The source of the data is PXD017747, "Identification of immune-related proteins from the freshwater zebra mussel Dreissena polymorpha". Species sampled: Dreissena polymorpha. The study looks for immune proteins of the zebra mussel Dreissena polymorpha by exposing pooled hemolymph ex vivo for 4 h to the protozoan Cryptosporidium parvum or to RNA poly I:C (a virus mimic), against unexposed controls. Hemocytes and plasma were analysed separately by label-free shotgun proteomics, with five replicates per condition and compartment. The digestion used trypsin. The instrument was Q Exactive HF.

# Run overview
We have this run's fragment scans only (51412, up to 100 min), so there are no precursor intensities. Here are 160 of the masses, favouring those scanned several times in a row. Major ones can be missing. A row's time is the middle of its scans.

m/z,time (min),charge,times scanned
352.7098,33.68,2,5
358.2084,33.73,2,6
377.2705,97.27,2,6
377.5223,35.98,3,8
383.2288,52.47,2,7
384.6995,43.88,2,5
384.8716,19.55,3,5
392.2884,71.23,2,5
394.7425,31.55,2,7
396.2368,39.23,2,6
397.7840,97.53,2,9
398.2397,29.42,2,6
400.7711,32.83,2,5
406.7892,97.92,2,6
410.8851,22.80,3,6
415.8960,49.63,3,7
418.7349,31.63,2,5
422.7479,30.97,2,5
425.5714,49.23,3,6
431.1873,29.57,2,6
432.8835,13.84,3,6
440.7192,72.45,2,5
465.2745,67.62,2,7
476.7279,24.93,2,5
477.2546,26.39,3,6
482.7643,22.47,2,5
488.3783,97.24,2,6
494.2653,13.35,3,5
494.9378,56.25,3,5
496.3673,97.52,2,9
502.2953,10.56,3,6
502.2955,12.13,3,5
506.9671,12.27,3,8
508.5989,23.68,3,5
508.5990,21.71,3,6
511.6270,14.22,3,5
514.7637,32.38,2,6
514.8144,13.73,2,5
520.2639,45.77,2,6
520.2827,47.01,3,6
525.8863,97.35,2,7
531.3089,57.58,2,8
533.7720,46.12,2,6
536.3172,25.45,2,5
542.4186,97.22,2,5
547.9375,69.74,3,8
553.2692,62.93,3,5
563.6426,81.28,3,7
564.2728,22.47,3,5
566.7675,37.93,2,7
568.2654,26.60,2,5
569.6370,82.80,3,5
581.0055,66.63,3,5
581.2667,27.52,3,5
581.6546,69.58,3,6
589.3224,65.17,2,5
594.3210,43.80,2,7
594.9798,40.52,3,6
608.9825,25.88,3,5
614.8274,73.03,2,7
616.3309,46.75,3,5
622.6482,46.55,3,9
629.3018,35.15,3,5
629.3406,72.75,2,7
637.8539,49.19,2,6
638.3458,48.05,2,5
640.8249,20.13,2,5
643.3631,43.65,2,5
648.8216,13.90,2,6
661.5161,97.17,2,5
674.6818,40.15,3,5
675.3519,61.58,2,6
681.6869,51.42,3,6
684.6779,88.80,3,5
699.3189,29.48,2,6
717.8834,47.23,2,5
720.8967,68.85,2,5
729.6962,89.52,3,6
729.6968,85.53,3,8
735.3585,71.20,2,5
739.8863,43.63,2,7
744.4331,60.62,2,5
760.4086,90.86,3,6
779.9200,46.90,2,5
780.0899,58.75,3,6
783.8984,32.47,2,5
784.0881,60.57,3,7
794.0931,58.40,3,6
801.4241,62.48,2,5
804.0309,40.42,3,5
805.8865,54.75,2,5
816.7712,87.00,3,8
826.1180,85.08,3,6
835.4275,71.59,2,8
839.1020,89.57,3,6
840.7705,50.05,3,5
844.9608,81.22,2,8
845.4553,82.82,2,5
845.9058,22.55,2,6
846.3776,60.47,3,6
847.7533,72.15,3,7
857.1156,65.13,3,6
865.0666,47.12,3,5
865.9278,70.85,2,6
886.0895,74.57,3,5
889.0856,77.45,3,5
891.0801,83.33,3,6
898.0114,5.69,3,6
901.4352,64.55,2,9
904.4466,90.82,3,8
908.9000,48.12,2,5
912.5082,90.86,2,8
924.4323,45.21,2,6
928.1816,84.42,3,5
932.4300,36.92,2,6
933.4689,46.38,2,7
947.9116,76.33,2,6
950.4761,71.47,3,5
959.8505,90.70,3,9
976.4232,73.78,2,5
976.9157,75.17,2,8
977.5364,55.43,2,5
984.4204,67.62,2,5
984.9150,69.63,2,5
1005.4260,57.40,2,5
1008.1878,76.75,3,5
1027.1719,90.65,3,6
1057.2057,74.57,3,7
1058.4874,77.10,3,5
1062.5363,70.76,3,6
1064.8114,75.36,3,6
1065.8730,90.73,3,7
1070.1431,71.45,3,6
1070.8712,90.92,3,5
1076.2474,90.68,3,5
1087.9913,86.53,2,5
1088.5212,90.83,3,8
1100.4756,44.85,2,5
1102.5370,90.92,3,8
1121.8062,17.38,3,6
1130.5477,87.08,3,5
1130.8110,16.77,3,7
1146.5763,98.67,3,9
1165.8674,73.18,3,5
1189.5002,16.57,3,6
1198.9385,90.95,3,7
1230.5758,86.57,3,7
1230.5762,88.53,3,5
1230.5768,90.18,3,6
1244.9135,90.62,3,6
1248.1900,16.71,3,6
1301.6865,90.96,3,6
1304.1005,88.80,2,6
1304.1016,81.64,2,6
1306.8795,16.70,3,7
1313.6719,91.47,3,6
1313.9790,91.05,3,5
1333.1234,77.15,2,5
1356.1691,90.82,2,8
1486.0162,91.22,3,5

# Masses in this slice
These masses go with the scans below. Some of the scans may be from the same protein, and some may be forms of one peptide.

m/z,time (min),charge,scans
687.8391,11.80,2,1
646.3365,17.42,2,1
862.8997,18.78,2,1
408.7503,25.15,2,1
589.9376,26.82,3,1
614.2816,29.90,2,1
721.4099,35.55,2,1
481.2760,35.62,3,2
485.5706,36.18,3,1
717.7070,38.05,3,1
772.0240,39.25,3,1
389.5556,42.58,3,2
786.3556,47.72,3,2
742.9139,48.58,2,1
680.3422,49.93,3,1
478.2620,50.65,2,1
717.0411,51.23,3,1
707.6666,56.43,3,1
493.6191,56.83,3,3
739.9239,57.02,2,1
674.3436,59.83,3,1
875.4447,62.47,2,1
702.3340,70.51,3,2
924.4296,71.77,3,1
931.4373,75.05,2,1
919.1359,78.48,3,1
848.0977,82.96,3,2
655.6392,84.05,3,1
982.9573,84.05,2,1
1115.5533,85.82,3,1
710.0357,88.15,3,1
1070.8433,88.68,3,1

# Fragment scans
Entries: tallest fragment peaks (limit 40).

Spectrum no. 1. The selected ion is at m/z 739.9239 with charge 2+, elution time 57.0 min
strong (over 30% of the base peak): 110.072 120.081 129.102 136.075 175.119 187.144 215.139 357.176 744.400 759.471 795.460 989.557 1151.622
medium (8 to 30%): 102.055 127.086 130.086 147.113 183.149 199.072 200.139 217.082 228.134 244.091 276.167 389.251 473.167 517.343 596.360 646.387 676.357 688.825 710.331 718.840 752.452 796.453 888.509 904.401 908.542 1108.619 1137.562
Best match: TILNEIAQHK(carb)IR 80%
Fragment annotation:
Imm-E	102.055
Imm-H	110.072
y1	175.119
a2	187.144
b2	215.139
internal LNE	357.176
y4	596.360
y6	795.460
y7	908.542
y9	1151.622

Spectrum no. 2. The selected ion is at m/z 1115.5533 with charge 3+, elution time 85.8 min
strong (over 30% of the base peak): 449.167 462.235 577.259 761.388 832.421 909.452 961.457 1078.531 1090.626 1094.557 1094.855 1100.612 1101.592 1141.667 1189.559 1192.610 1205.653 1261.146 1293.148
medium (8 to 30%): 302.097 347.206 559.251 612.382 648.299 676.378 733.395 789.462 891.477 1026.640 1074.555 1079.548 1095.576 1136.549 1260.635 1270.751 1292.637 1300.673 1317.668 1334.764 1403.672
Best match: KAFDDAIAELDTLNEDSYKDSTLIM(ox)QLLR 90%
Fragment annotation:
internal DDA	302.097
b3	347.206
internal AFDD	449.167
b4	462.235
b5-H2O	559.251
b5	577.259
y5-CH4SO	612.382
b6	648.299
y5	676.378
b7	761.388
y6	789.462
b8	832.421
b9	961.457
b10	1074.555
y18 2+	1078.531
y9	1090.626
b11	1189.559
y20 2+	1192.610
y10	1205.653
y22-CH4SO 2+	1260.635
y22-CH4SO 2+ isotope	1261.146
y22 2+	1292.637
y22 2+ isotope	1293.148

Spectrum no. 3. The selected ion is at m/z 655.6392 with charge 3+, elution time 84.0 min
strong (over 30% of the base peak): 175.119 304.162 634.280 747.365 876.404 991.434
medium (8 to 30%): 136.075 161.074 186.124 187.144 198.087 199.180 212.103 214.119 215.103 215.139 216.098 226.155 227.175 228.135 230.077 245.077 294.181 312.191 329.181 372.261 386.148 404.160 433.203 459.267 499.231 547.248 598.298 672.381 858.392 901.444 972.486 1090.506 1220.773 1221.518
Best match: GMNTLVQMVDELSNEER 99%
Fragment annotation:
a2	161.074
y1	175.119
internal TL-CO	187.144
internal NT-H2O	198.087
internal VD	215.103
internal TL	215.139
internal NT	216.098
internal VQ	228.135
internal DE	245.077
y2	304.162
internal NTL	329.181
b4-H2O	386.148
b4	404.160
y3	433.203
b5-H2O	499.231
y4	547.248
b6-H2O	598.298
y5	634.280
y6	747.365
b8-NH3	858.392
y7	876.404
y8	991.434
y9	1090.506

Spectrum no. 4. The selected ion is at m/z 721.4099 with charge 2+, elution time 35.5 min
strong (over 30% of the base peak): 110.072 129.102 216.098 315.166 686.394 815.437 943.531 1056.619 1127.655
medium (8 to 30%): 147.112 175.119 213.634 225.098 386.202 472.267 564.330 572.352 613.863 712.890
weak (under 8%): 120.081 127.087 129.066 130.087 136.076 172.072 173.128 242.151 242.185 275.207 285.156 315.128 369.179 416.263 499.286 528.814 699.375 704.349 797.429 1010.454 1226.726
Best match: TNVALKENGVQLR 99%
Fragment annotation:
internal NG	172.072
y1	175.119
b2	216.098
internal QL	242.151
internal LK	242.185
internal NVA	285.156
b3	315.166
b4-NH3	369.179
b4	386.202
y3	416.263
y8 2+	472.267
b5	499.286
y9 2+	528.814
y10 2+	564.330
y5	572.352
y11 2+	613.863
y6	686.394
precursor-NH3 2+	712.890
y7-H2O	797.429
y7	815.437
y8	943.531
y9	1056.619
y10	1127.655
y11	1226.726

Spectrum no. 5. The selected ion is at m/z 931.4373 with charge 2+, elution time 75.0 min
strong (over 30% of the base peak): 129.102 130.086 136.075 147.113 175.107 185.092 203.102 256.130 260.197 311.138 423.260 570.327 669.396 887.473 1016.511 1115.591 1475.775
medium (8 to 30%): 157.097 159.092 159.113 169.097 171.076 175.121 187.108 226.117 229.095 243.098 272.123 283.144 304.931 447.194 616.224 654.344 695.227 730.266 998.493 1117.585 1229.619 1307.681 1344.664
Best match: TTSDNNNVESMVFYLK 99%
Fragment annotation:
y1-H2O	129.102
y1-NH3	130.086
Imm-Y	136.075
y1	147.113
a2	175.107
b2-H2O	185.092
b2	203.102
internal NN	229.095
y2	260.197
b3-H2O	272.123
internal FY-CO	283.144
internal FY	311.138
y3	423.260
internal VESM	447.194
y4	570.327
b6-NH3	616.224
y5	669.396
b7-NH3	730.266
y7	887.473
y8-H2O	998.493
y8	1016.511
y9	1115.591
y10	1229.619

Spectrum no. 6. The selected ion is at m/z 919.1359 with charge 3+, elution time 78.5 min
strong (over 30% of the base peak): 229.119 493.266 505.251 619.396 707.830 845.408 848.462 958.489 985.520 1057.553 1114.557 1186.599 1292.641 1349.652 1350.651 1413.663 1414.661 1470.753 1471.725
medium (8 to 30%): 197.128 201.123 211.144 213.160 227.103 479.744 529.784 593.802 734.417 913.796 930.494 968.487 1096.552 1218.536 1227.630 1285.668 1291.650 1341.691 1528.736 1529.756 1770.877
Best match: GRQYPWGIVEVENLEHNDFLALR 99%
Fragment annotation:
internal VE-CO	201.123
internal IV	213.160
internal VE	229.119
b8 2+	479.744
y8 2+	493.266
b4	505.251
b10 2+	593.802
y5	619.396
y6	734.417
b7	845.408
y7	848.462
a8	930.494
b8	958.489
y8-NH3	968.487
y8	985.520
b9	1057.553
y9-H2O	1096.552
y9	1114.557
b10	1186.599
y10	1227.630
b11	1285.668
y11	1341.691
y12	1470.753
b13	1528.736
b15	1770.877

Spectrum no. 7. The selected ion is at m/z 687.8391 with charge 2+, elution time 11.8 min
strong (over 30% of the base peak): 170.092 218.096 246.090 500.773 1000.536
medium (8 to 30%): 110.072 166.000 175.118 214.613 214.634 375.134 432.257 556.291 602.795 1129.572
Best match: NMEPVDKEKER 90%
Fragment annotation:
y1	175.118
a2	218.096
b2	246.090
b3	375.134
y3	432.257
y8 2+	500.773
y9-H2O 2+	556.291
y8	1000.536
y9	1129.572

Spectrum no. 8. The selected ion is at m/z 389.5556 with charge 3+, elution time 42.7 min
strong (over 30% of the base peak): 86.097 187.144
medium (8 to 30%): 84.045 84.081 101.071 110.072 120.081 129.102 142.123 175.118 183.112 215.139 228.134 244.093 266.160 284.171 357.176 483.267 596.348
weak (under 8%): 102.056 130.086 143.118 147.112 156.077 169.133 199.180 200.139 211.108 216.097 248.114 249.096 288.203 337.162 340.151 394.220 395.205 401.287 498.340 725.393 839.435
Best match: TILNEIAQHK 99%
Fragment annotation:
Imm-E-H2O	84.045
Imm-K-NH3	84.081
Imm-L/I	86.097
Imm-Q	101.071
Imm-E	102.056
Imm-H	110.072
y1-H2O	129.102
y1-NH3	130.086
y1	147.112
a2	187.144
internal LN-CO	200.139
b2	215.139
internal NE-CO	216.097
internal LN	228.134
internal NE	244.093
y2-H2O	266.160
y2	284.171
internal AQH	337.162
internal LNE	357.176
y3-H2O	394.220
y3-NH3	395.205
y4	483.267
y5	596.348
y6	725.393
y7	839.435

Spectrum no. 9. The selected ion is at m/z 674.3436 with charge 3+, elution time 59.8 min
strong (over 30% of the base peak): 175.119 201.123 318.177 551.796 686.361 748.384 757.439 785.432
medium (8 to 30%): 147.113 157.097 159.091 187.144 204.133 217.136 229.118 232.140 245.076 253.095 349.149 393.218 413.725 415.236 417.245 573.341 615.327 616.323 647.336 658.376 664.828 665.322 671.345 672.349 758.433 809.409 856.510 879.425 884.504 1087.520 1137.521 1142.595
Best match: DRVPFAVVGSNMTTEVNGK 99%
Fragment annotation:
y1	147.113
internal VG	157.097
internal EV-CO	201.123
y2	204.133
internal EV	229.118
y3	318.177
b7 2+	393.218
internal VPFA	415.236
y4	417.245
b5	615.327
y6	647.336
b6	686.361
y7	748.384
a7	757.439
b7	785.432
a8	856.510
y8	879.425
b8	884.504
y11	1137.521
b11	1142.595

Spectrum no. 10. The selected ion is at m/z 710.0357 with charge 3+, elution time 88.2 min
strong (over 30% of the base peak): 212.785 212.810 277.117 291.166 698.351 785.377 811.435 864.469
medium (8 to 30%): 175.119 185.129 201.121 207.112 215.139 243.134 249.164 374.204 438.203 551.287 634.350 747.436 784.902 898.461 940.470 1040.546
Best match: GKDQGGELLAAFELFLM(ox)SGK with an M+1 precursor 90%
Fragment annotation:
y3	291.166
y4-CH4SO	374.204
y4	438.203
y5	551.287
y6-CH4SO	634.350
y6	698.351
y7-CH4SO	747.436
b8	785.377
y7	811.435
b9	898.461
y8	940.470
b11	1040.546

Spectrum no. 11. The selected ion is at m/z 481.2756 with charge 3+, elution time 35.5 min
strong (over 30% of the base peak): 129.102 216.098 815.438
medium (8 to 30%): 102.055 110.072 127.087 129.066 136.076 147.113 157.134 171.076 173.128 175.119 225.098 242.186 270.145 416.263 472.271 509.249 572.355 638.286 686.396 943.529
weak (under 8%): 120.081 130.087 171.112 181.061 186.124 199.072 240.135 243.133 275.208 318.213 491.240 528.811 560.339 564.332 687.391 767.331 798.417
The same neutral mass as scan 4, in a different charge state and at about the same time. Shared peaks include that scan's y3, y5, y6, y7, y8, y8 2+, y9 2+ and y10 2+.
Best match: TNVALKENGVQLR 99%
Fragment annotation:
Imm-E	102.055
y1	175.119
b2-NH3	199.072
b2	216.098
y3	416.263
y8 2+	472.271
y9 2+	528.811
y10 2+	564.332
y5	572.355
y6	686.396
y7-NH3	798.417
y7	815.438
y8	943.529

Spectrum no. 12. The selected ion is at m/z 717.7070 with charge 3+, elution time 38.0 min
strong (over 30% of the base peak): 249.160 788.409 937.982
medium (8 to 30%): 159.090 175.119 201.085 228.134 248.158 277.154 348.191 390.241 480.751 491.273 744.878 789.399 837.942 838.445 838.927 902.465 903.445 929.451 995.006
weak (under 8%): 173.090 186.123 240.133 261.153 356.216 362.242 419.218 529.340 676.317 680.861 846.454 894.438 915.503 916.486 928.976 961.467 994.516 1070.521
Best match: YLAEVSQATARDEVVEKSR 99%
Fragment annotation:
y1	175.119
internal AE	201.085
a2	249.160
b2	277.154
b3	348.191
y3	390.241
y12 2+	680.861
y13 2+	744.878
y14 2+	788.409
y15 2+	837.942
y15 2+ isotope	838.445
y7	846.454
y16 2+	902.465
y17-H2O 2+	928.976
y17-NH3 2+	929.451
y17 2+	937.982
y18 2+	994.516

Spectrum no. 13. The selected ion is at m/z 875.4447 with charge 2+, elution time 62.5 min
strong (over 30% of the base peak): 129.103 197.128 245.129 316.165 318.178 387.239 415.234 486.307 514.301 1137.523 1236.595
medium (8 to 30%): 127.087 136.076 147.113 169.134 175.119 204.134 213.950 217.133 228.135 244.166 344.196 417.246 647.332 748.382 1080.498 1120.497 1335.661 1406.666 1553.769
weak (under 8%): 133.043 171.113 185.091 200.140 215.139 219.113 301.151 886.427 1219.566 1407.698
Compared with scan 9, the neutral mass is about 271.13 Da lighter. Recurring here: scan 9's y1, y2, y3, y4, y6, y7 and y11. Shifted by that mass: that scan's b5 to 344.196 (b3 here), b6 to 415.234 (b4 here), b7 to 514.301 (b5 here).
Best match: VPFAVVGSNMTTEVNGK 99%
Fragment annotation:
y1-H2O	129.103
y1	147.113
a2	169.134
internal AV	171.113
b2	197.128
y2	204.134
internal PF-CO	217.133
internal FA	219.113
internal PF	245.129
y3-NH3	301.151
internal PFA	316.165
y3	318.178
b3	344.196
a4	387.239
b4	415.234
y4	417.246
a5	486.307
b5	514.301
y6	647.332
y7	748.382
y10	1080.498
y11-NH3	1120.497
y11	1137.523
y12-NH3	1219.566
y12	1236.595
y13	1335.661
y15	1553.769

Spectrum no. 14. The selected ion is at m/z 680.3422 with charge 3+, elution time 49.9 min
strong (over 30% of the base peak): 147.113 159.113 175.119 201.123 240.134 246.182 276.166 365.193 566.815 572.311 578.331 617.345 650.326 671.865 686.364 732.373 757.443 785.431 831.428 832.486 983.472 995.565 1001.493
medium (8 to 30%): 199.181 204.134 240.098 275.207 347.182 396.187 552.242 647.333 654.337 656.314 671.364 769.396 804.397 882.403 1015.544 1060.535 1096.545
Best match: DRVPFAVVGSNM(ox)TTEVNGK with an M+2 precursor 75%
Fragment annotation:
y1	147.113
y2	204.134
y6	647.333
b6	686.364
b7	785.431

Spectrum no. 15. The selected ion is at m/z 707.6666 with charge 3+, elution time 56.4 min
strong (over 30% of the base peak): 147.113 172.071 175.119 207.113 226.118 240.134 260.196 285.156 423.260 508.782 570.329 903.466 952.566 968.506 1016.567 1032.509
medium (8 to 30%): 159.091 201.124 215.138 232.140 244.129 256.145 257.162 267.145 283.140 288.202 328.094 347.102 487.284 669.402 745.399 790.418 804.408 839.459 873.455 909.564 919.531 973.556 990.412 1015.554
Relative to scan 5, this peptide measures about 259.12 Da heavier. Recurring here: scan 5's y1, y2, y3, y4 and y5.
Best match: DKTTSDNNNVESM(ox)VFYLK 99%
Fragment annotation:
y1	147.113
b2-H2O	226.118
b2	244.129
y2	260.196
y3	423.260
y4	570.329
y5	669.402
y7	903.466
y8-CH4SO	968.506
b9	990.412
y8	1032.509

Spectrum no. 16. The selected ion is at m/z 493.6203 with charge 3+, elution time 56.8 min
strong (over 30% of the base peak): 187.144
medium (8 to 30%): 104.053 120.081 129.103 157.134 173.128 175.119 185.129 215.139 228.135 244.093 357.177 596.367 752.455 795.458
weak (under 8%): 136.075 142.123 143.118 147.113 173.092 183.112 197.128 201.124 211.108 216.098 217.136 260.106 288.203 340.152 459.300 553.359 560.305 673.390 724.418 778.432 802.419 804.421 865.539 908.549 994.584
Against scan 8, this peptide measures about 312.19 Da heavier. The peaks in common include that scan's b2. Moved by the same mass: that scan's y1 to 459.300 (y3 here), y2 to 596.367 (y4 here), y4 to 795.458 (y6 here), y5 to 908.549 (y7 here).
Best match: TILNEIAQHK(carb)IR 90%
Fragment annotation:
internal IA-CO	157.134
y1	175.119
internal IA	185.129
a2	187.144
b2-H2O	197.128
b2	215.139
internal NE-CO	216.098
internal LN	228.135
internal NE	244.093
y2	288.203
internal LNE	357.177
y3	459.300
y4	596.367
y5	724.418
y6-NH3	778.432
y6	795.458
y7	908.549

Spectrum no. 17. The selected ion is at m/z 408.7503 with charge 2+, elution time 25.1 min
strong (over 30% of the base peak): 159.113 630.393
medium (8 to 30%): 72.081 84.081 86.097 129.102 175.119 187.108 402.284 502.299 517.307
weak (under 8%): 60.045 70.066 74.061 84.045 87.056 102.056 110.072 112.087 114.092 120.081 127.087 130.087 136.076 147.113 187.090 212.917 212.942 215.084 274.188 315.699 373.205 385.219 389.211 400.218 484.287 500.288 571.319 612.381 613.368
Best match: SVLDRVK 95%
Fragment annotation:
a1	60.045
Imm-V	72.081
Imm-K-NH3	84.081
Imm-L/I	86.097
Imm-R-NH3	112.087
y1-H2O	129.102
y1-NH3	130.087
y1	147.113
a2	159.113
b2	187.108
y5 2+	315.699
internal LDR	385.219
y3	402.284
internal VLDR	484.287
y4-NH3	500.288
y4	517.307
b5	571.319
y5-H2O	612.381
y5-NH3	613.368
y5	630.393

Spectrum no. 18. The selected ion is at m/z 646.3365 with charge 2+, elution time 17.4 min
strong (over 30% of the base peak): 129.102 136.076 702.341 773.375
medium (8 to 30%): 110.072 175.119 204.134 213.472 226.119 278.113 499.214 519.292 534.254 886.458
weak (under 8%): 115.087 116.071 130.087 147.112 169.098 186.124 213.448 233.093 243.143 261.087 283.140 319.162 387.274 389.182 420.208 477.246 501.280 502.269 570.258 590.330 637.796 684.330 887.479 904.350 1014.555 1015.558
Best match: YNKLAPANTDGK 99%
Fragment annotation:
y1-H2O	129.102
y1-NH3	130.087
Imm-Y	136.076
y1	147.112
internal AP	169.098
y2-H2O	186.124
y2	204.134
internal NK	243.143
b2-NH3	261.087
b2	278.113
internal PAN	283.140
y3	319.162
b3-NH3	389.182
y4	420.208
internal PANTD	499.214
b4-H2O	501.280
b4-NH3	502.269
b4	519.292
y5	534.254
b5	590.330
y7-H2O	684.330
y7	702.341
y8	773.375
y9	886.458
y10	1014.555
y10 isotope	1015.558

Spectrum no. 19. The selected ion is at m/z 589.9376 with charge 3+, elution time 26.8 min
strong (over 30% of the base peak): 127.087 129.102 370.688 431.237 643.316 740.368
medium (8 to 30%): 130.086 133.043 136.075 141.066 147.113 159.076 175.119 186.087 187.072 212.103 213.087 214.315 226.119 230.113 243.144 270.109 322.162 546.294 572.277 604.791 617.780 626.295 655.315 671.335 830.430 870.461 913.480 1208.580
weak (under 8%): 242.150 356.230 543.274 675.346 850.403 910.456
Best match: no reliable match

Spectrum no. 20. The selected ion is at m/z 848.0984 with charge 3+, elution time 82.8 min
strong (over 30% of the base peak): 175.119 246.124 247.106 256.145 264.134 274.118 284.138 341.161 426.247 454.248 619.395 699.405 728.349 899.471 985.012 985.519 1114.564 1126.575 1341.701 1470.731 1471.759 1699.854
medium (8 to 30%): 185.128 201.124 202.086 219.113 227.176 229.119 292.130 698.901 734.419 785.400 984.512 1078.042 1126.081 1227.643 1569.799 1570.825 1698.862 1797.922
Compared with scan 6, this peptide measures about 213.11 Da lighter. Shared peaks include scan 6's y5, y6, y8, y9, y10, y11 and y12. Shifted by that mass: that scan's b4 to 292.130 (b2 here).
Best match: QYPWGIVEVENLEHNDFLALR 99%
Fragment annotation:
y1	175.119
internal LA	185.128
internal VE-CO	201.124
internal VE	229.119
internal PW-CO	256.145
a2	264.134
b2-H2O	274.118
internal PW	284.138
b2	292.130
internal PWG	341.161
internal PWGI	454.248
y5	619.395
b6-NH3	728.349
y6	734.419
y13 2+	785.400
y15 2+	899.471
y17 2+	984.512
y17 2+ isotope	985.012
y8	985.519
y9	1114.564
y19 2+	1126.081
y19 2+ isotope	1126.575
y10	1227.643
y11	1341.701
y12	1470.731
y13	1569.799
y14	1698.862
y15	1797.922

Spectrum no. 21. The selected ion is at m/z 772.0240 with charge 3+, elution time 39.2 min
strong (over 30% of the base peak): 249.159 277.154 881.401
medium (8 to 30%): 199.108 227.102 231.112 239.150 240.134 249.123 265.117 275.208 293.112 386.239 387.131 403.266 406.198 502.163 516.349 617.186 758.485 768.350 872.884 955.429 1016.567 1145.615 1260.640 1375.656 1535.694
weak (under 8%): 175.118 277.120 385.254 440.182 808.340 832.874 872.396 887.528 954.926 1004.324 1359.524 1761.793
Best match: IYEFPEC(cam)DDEEENKIQKK 99%
Fragment annotation:
internal PE-CO	199.108
internal PE	227.102
a2	249.159
internal YE-CO	265.117
y2	275.208
b2	277.154
internal YE	293.112
y3-H2O	385.254
y3-NH3	386.239
internal PEC(cam)	387.131
y3	403.266
b3	406.198
internal YEF	440.182
internal PEC(cam)D	502.163
y4	516.349
internal PEC(cam)DD	617.186
y6	758.485
y12 2+	768.350
y13 2+	832.874
y14-H2O 2+	872.396
y14-NH3 2+	872.884
y14 2+	881.401
y7	887.528
y15 2+	954.926
y15 2+ isotope	955.429
y8	1016.567
y9	1145.615
y10	1260.640
y11	1375.656
y12	1535.694
y14	1761.793

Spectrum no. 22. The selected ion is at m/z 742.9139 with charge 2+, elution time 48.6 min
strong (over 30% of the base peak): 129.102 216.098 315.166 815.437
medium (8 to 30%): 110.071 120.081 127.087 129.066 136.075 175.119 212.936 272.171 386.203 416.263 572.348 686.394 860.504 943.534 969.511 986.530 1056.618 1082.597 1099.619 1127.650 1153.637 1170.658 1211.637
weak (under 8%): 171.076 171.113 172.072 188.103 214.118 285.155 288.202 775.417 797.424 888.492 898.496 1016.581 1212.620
Against scan 4, the neutral mass is about 43.01 Da heavier. Recurring here: scan 4's b2, b3, b4, y1, y3, y5, y6 and y7. Moved by the same mass: scan 4's y8 to 986.530, y9 to 1099.619, y10 to 1170.658.
Best match: TNVALK(carb)ENGVQLR 90%
Fragment annotation:
internal VA	171.113
internal NG	172.072
y1	175.119
a2	188.103
internal NV	214.118
b2	216.098
internal NVA	285.155
y2	288.202
b3	315.166
b4	386.203
y3	416.263
y5	572.348
y6	686.394
y7-H2O	797.424
y7	815.437
y8-NH3	969.511
y8	986.530
y9-NH3	1082.597
y9	1099.619
y10-NH3	1153.637
y10	1170.658

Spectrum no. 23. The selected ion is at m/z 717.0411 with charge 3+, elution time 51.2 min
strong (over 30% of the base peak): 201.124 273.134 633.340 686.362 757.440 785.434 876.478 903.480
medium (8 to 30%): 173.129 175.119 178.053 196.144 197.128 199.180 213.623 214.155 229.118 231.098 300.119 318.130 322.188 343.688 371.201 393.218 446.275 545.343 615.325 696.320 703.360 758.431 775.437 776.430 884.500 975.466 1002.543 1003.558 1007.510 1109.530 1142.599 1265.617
Against scan 9, this peptide measures about 128.09 Da heavier. Recurring here: scan 9's b5, b6, b7, b7 2+, b8 and b11. Shifted by that mass: that scan's y3 to 446.275 (y4 here), y4 to 545.343 (y5 here), y6 to 775.437 (y7 here), y7 to 876.478 (y8 here), y8 to 1007.510 (y9 here).
Best match: DRVPFAVVGSNMTTEVNGKK 99%
Fragment annotation:
internal VP	197.128
internal EV-CO	201.124
internal EV	229.118
internal TE	231.098
b6 2+	343.688
b3	371.201
b7 2+	393.218
y4	446.275
y5	545.343
b5	615.325
b6	686.362
a7	757.440
y7	775.437
b7	785.434
y8	876.478
b8	884.500
y9	1007.510
b11	1142.599
y12	1265.617

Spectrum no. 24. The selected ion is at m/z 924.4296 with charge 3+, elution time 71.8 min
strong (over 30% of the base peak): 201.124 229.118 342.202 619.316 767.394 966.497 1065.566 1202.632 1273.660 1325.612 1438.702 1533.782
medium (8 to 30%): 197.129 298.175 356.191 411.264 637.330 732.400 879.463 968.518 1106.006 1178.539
Best match: DILAM(ox)DDSGTSDPYAHVSFLTQSQR with an M+1 precursor 90%
Fragment annotation:
a2	201.124
b2	229.118
b3	342.202
y5	619.316
y11 2+	637.330
y6	732.400
y13 2+	767.394
y7	879.463
y8	966.497
y9	1065.566
y20 2+	1106.006
y10	1202.632
y11	1273.660
y13	1533.782

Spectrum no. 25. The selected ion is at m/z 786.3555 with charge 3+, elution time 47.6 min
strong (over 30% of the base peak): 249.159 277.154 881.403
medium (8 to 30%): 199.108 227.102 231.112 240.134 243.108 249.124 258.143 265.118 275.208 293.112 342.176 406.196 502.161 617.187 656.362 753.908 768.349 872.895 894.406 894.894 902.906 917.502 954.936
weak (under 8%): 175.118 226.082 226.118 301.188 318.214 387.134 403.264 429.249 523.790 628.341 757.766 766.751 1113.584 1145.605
Best match: unidentified

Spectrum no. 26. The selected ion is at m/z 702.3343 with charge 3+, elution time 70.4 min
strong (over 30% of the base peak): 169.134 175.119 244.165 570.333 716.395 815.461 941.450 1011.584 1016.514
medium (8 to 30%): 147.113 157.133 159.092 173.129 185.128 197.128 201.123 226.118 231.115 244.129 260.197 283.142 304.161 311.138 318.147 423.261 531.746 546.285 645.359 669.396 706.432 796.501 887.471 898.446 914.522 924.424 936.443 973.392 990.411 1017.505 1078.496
Against scan 15, this peptide measures about 16.00 Da lighter. The peaks in common include that scan's b2, b9, y1, y2, y3, y4 and y5. Moved by the same mass: scan 15's y7 to 887.471, y8 to 1016.514.
Best match: DKTTSDNNNVESMVFYLK 99%
Fragment annotation:
y1	147.113
b2-H2O	226.118
b2	244.129
y2	260.197
internal SMV	318.147
y3	423.261
y4	570.333
y5	669.396
y7	887.471
b9-NH3	973.392
b9	990.411
y8	1016.514

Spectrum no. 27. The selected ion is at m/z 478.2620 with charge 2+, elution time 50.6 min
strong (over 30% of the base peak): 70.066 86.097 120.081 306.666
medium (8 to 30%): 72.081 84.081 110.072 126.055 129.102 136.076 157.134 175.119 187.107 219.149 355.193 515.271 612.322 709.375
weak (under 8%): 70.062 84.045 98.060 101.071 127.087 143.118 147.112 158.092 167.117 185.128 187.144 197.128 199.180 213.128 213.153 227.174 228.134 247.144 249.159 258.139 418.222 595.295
Best match: FVPPPGWR 98%
Fragment annotation:
Imm-P	70.066
Imm-V	72.081
Imm-F	120.081
y1-NH3	158.092
y1	175.119
internal VP	197.128
a2	219.149
b2	247.144
y4 2+	258.139
y5 2+	306.666
y6 2+	355.193
y3	418.222
y4	515.271
y5-NH3	595.295
y5	612.322
y6	709.375

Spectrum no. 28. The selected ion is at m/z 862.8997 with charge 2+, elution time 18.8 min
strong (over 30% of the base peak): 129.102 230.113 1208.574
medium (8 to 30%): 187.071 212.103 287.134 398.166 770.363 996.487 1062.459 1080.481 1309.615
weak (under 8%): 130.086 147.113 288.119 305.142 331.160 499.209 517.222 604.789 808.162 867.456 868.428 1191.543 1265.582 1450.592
Best match: ADTQTPDEC(cam)REFKK 99%
Fragment annotation:
y1-H2O	129.102
y1-NH3	130.086
y1	147.113
b2	187.071
internal TQ-H2O	212.103
internal TQ	230.113
b3	288.119
internal TQT	331.160
b4-H2O	398.166
b5-H2O	499.209
b5	517.222
y9 2+	604.789
y6	867.456
y7	996.487
y9-NH3	1191.543
y9	1208.574
y10	1309.615
b12	1450.592

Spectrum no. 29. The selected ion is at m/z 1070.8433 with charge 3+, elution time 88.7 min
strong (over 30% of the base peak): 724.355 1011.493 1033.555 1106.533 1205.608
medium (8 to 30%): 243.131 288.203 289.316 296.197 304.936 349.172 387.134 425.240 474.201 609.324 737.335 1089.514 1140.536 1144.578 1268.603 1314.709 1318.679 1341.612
Best match: LTVVDTPGFGDAVDNSNC(cam)WQPVIDFIDSK with an M+1 precursor 60%
Fragment annotation:
b3-H2O	296.197
y3	349.172
internal PVID	425.240
internal PGFGD	474.201
y5	609.324
y6	724.355
y9	1033.555
y10-NH3	1144.578
y24 2+	1341.612

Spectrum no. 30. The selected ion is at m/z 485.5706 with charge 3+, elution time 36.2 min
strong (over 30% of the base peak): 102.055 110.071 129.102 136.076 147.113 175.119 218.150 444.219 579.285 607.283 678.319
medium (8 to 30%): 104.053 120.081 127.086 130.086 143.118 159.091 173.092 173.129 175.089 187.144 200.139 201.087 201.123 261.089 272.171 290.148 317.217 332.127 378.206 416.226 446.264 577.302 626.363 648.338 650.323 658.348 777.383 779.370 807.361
Best match: SREAYAEAMEVAK 99%
Fragment annotation:
Imm-E	102.055
Imm-M	104.053
y1-H2O	129.102
y1-NH3	130.086
Imm-Y	136.076
y1	147.113
internal EA-CO	173.092
y2-H2O	200.139
internal EA	201.087
y2-NH3	201.123
y2	218.150
internal ME	261.089
y3	317.217
internal EAM	332.127
a4	416.226
b4	444.219
y4	446.264
y5	577.302
a5	579.285
b5	607.283
y6	648.338
a6	650.323
b6	678.319
y7	777.383
a7	779.370
b7	807.361

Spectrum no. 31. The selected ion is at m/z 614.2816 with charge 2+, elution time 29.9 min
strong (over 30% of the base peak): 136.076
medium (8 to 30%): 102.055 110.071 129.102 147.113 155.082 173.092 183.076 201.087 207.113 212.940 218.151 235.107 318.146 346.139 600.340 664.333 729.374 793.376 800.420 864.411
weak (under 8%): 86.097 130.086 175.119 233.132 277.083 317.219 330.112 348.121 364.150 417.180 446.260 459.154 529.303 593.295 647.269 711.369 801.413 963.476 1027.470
Against scan 30, the neutral mass is about 227.14 Da lighter. The peaks in common include scan 30's y1, y2, y3 and y4.
Best match: EAYAEAM(ox)EVAK 99%
Fragment annotation:
a1	102.055
y1-H2O	129.102
y1-NH3	130.086
Imm-Y	136.076
y1	147.113
a2	173.092
b2-H2O	183.076
b2	201.087
internal AY-CO	207.113
y2	218.151
internal AY	235.107
internal M(ox)E	277.083
y3	317.219
internal EAM(ox)-H2O	330.112
b3-H2O	346.139
internal EAM(ox)	348.121
b3	364.150
b4-H2O	417.180
y4	446.260
y5	593.295
y6	664.333
y7-CH4SO	729.374
y7	793.376
y8-CH4SO	800.420
y8	864.411
y9-CH4SO	963.476
y9	1027.470

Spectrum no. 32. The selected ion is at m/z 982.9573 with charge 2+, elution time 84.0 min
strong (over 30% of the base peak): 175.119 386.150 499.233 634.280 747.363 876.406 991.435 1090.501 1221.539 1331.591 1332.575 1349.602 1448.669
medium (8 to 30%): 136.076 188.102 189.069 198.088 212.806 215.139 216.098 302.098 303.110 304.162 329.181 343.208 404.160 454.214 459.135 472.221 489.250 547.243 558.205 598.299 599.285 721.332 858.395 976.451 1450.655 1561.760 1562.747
The same neutral mass as scan 3, in a different charge state and at about the same time. The peaks in common include that scan's y1, y2, y4, y5, y6, y7, y8 and y9.
Best match: GMNTLVQMVDELSNEER 99%
Fragment annotation:
y1	175.119
internal NT-CO	188.102
b2	189.069
internal NT-H2O	198.088
internal TL	215.139
internal NT	216.098
b3	303.110
y2	304.162
internal NTL	329.181
b4-H2O	386.150
b4	404.160
b5-H2O	499.233
y4	547.243
b6-H2O	598.299
b6-NH3	599.285
y5	634.280
y6	747.363
y7	876.406
y8	991.435
y9	1090.501
y10	1221.539
y11-H2O	1331.591
y11-NH3	1332.575
y11	1349.602
y12	1448.669
y13	1561.760

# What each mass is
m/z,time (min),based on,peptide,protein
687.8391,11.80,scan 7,NMEPVDKEKER,Septin-7 (A0A9D3Y618)
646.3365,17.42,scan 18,YNKLAPANTDGK,Septin-7 (A0A9D3Y618)
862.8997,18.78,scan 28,ADTQTPDEC(cam)REFKK,Septin-7 (A0A9D3Y618)
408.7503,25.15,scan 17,SVLDRVK,Purine nucleoside phosphorylase (A0A9D4JY33)
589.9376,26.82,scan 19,unassigned,-
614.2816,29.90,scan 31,EAYAEAM(ox)EVAK,14-3-3 domain-containing protein (A0A9D4I938)
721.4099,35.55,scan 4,TNVALKENGVQLR,Septin-7 (A0A9D3Y618)
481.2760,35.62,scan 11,TNVALKENGVQLR,Septin-7 (A0A9D3Y618)
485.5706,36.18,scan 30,SREAYAEAMEVAK,14-3-3 domain-containing protein (A0A9D4I938)
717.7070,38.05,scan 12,YLAEVSQATARDEVVEKSR,14-3-3 domain-containing protein (A0A9D4I938)
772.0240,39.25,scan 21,IYEFPEC(cam)DDEEENKIQKK,Septin-7 (A0A9D3Y618)
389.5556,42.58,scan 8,TILNEIAQHK,Septin-7 (A0A9D3Y618)
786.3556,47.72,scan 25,unassigned,-
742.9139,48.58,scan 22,TNVALK(carb)ENGVQLR,Septin-7 (A0A9D3Y618)
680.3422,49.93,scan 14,DRVPFAVVGSNM(ox)TTEVNGK with an M+2 precursor (uncertain),"Septin-7 (A0A9D3Y618), if the peptide is right"
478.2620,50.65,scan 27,FVPPPGWR,C2 domain-containing protein (A0A9D4EZK8)
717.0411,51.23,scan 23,DRVPFAVVGSNMTTEVNGKK,Septin-7 (A0A9D3Y618)
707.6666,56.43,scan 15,DKTTSDNNNVESM(ox)VFYLK,14-3-3 domain-containing protein (A0A9D4I938)
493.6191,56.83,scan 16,TILNEIAQHK(carb)IR,Septin-7 (A0A9D3Y618)
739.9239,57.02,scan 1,TILNEIAQHK(carb)IR (uncertain),"Septin-7 (A0A9D3Y618), if the peptide is right"
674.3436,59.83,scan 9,DRVPFAVVGSNMTTEVNGK,Septin-7 (A0A9D3Y618)
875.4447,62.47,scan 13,VPFAVVGSNMTTEVNGK,Septin-7 (A0A9D3Y618)
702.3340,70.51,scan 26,DKTTSDNNNVESMVFYLK,14-3-3 domain-containing protein (A0A9D4I938)
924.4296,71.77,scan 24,DILAM(ox)DDSGTSDPYAHVSFLTQSQR with an M+1 precursor,C2 domain-containing protein (A0A9D4EZK8)
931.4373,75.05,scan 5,TTSDNNNVESMVFYLK,14-3-3 domain-containing protein (A0A9D4I938)
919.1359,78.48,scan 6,GRQYPWGIVEVENLEHNDFLALR,Septin-7 (A0A9D3Y618)
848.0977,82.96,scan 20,QYPWGIVEVENLEHNDFLALR,Septin-7 (A0A9D3Y618)
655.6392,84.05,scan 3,GMNTLVQMVDELSNEER,14-3-3 domain-containing protein (A0A9D4I938)
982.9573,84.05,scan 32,GMNTLVQMVDELSNEER,14-3-3 domain-containing protein (A0A9D4I938)
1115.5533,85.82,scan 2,KAFDDAIAELDTLNEDSYKDSTLIM(ox)QLLR,14-3-3 domain-containing protein (A0A9D4I938)
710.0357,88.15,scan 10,GKDQGGELLAAFELFLM(ox)SGK with an M+1 precursor,C2 domain-containing protein (A0A9D4EZK8)
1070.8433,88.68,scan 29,LTVVDTPGFGDAVDNSNC(cam)WQPVIDFIDSK with an M+1 precursor (uncertain),"Septin-7 (A0A9D3Y618), if the peptide is right"

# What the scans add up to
- Scans 2, 3, 5, 12, 15, 26, 30, 31 and 32: 7 peptides of 14-3-3 domain-containing protein (DPMN_187485, A0A9D4I938). These scans cover residues 27-43, 113-130, 138-167 and 203-231 of its 251 residues.
- Scans 4, 6, 7, 8, 9, 11, 13, 16, 18, 20, 21, 22, 23 and 28: 12 peptides of Septin-7 (DPMN_193082, A0A9D3Y618). These scans cover residues 68-78, 158-170, 258-301, 304-323, 326-348 and 373-384 of its 495 residues. Scans 1, 14 and 29 may belong here too.
- Scans 10, 24 and 27: 3 peptides of C2 domain-containing protein (DPMN_167855, A0A9D4EZK8). These scans cover residues 105-112, 334-358 and 440-459 of its 623 residues.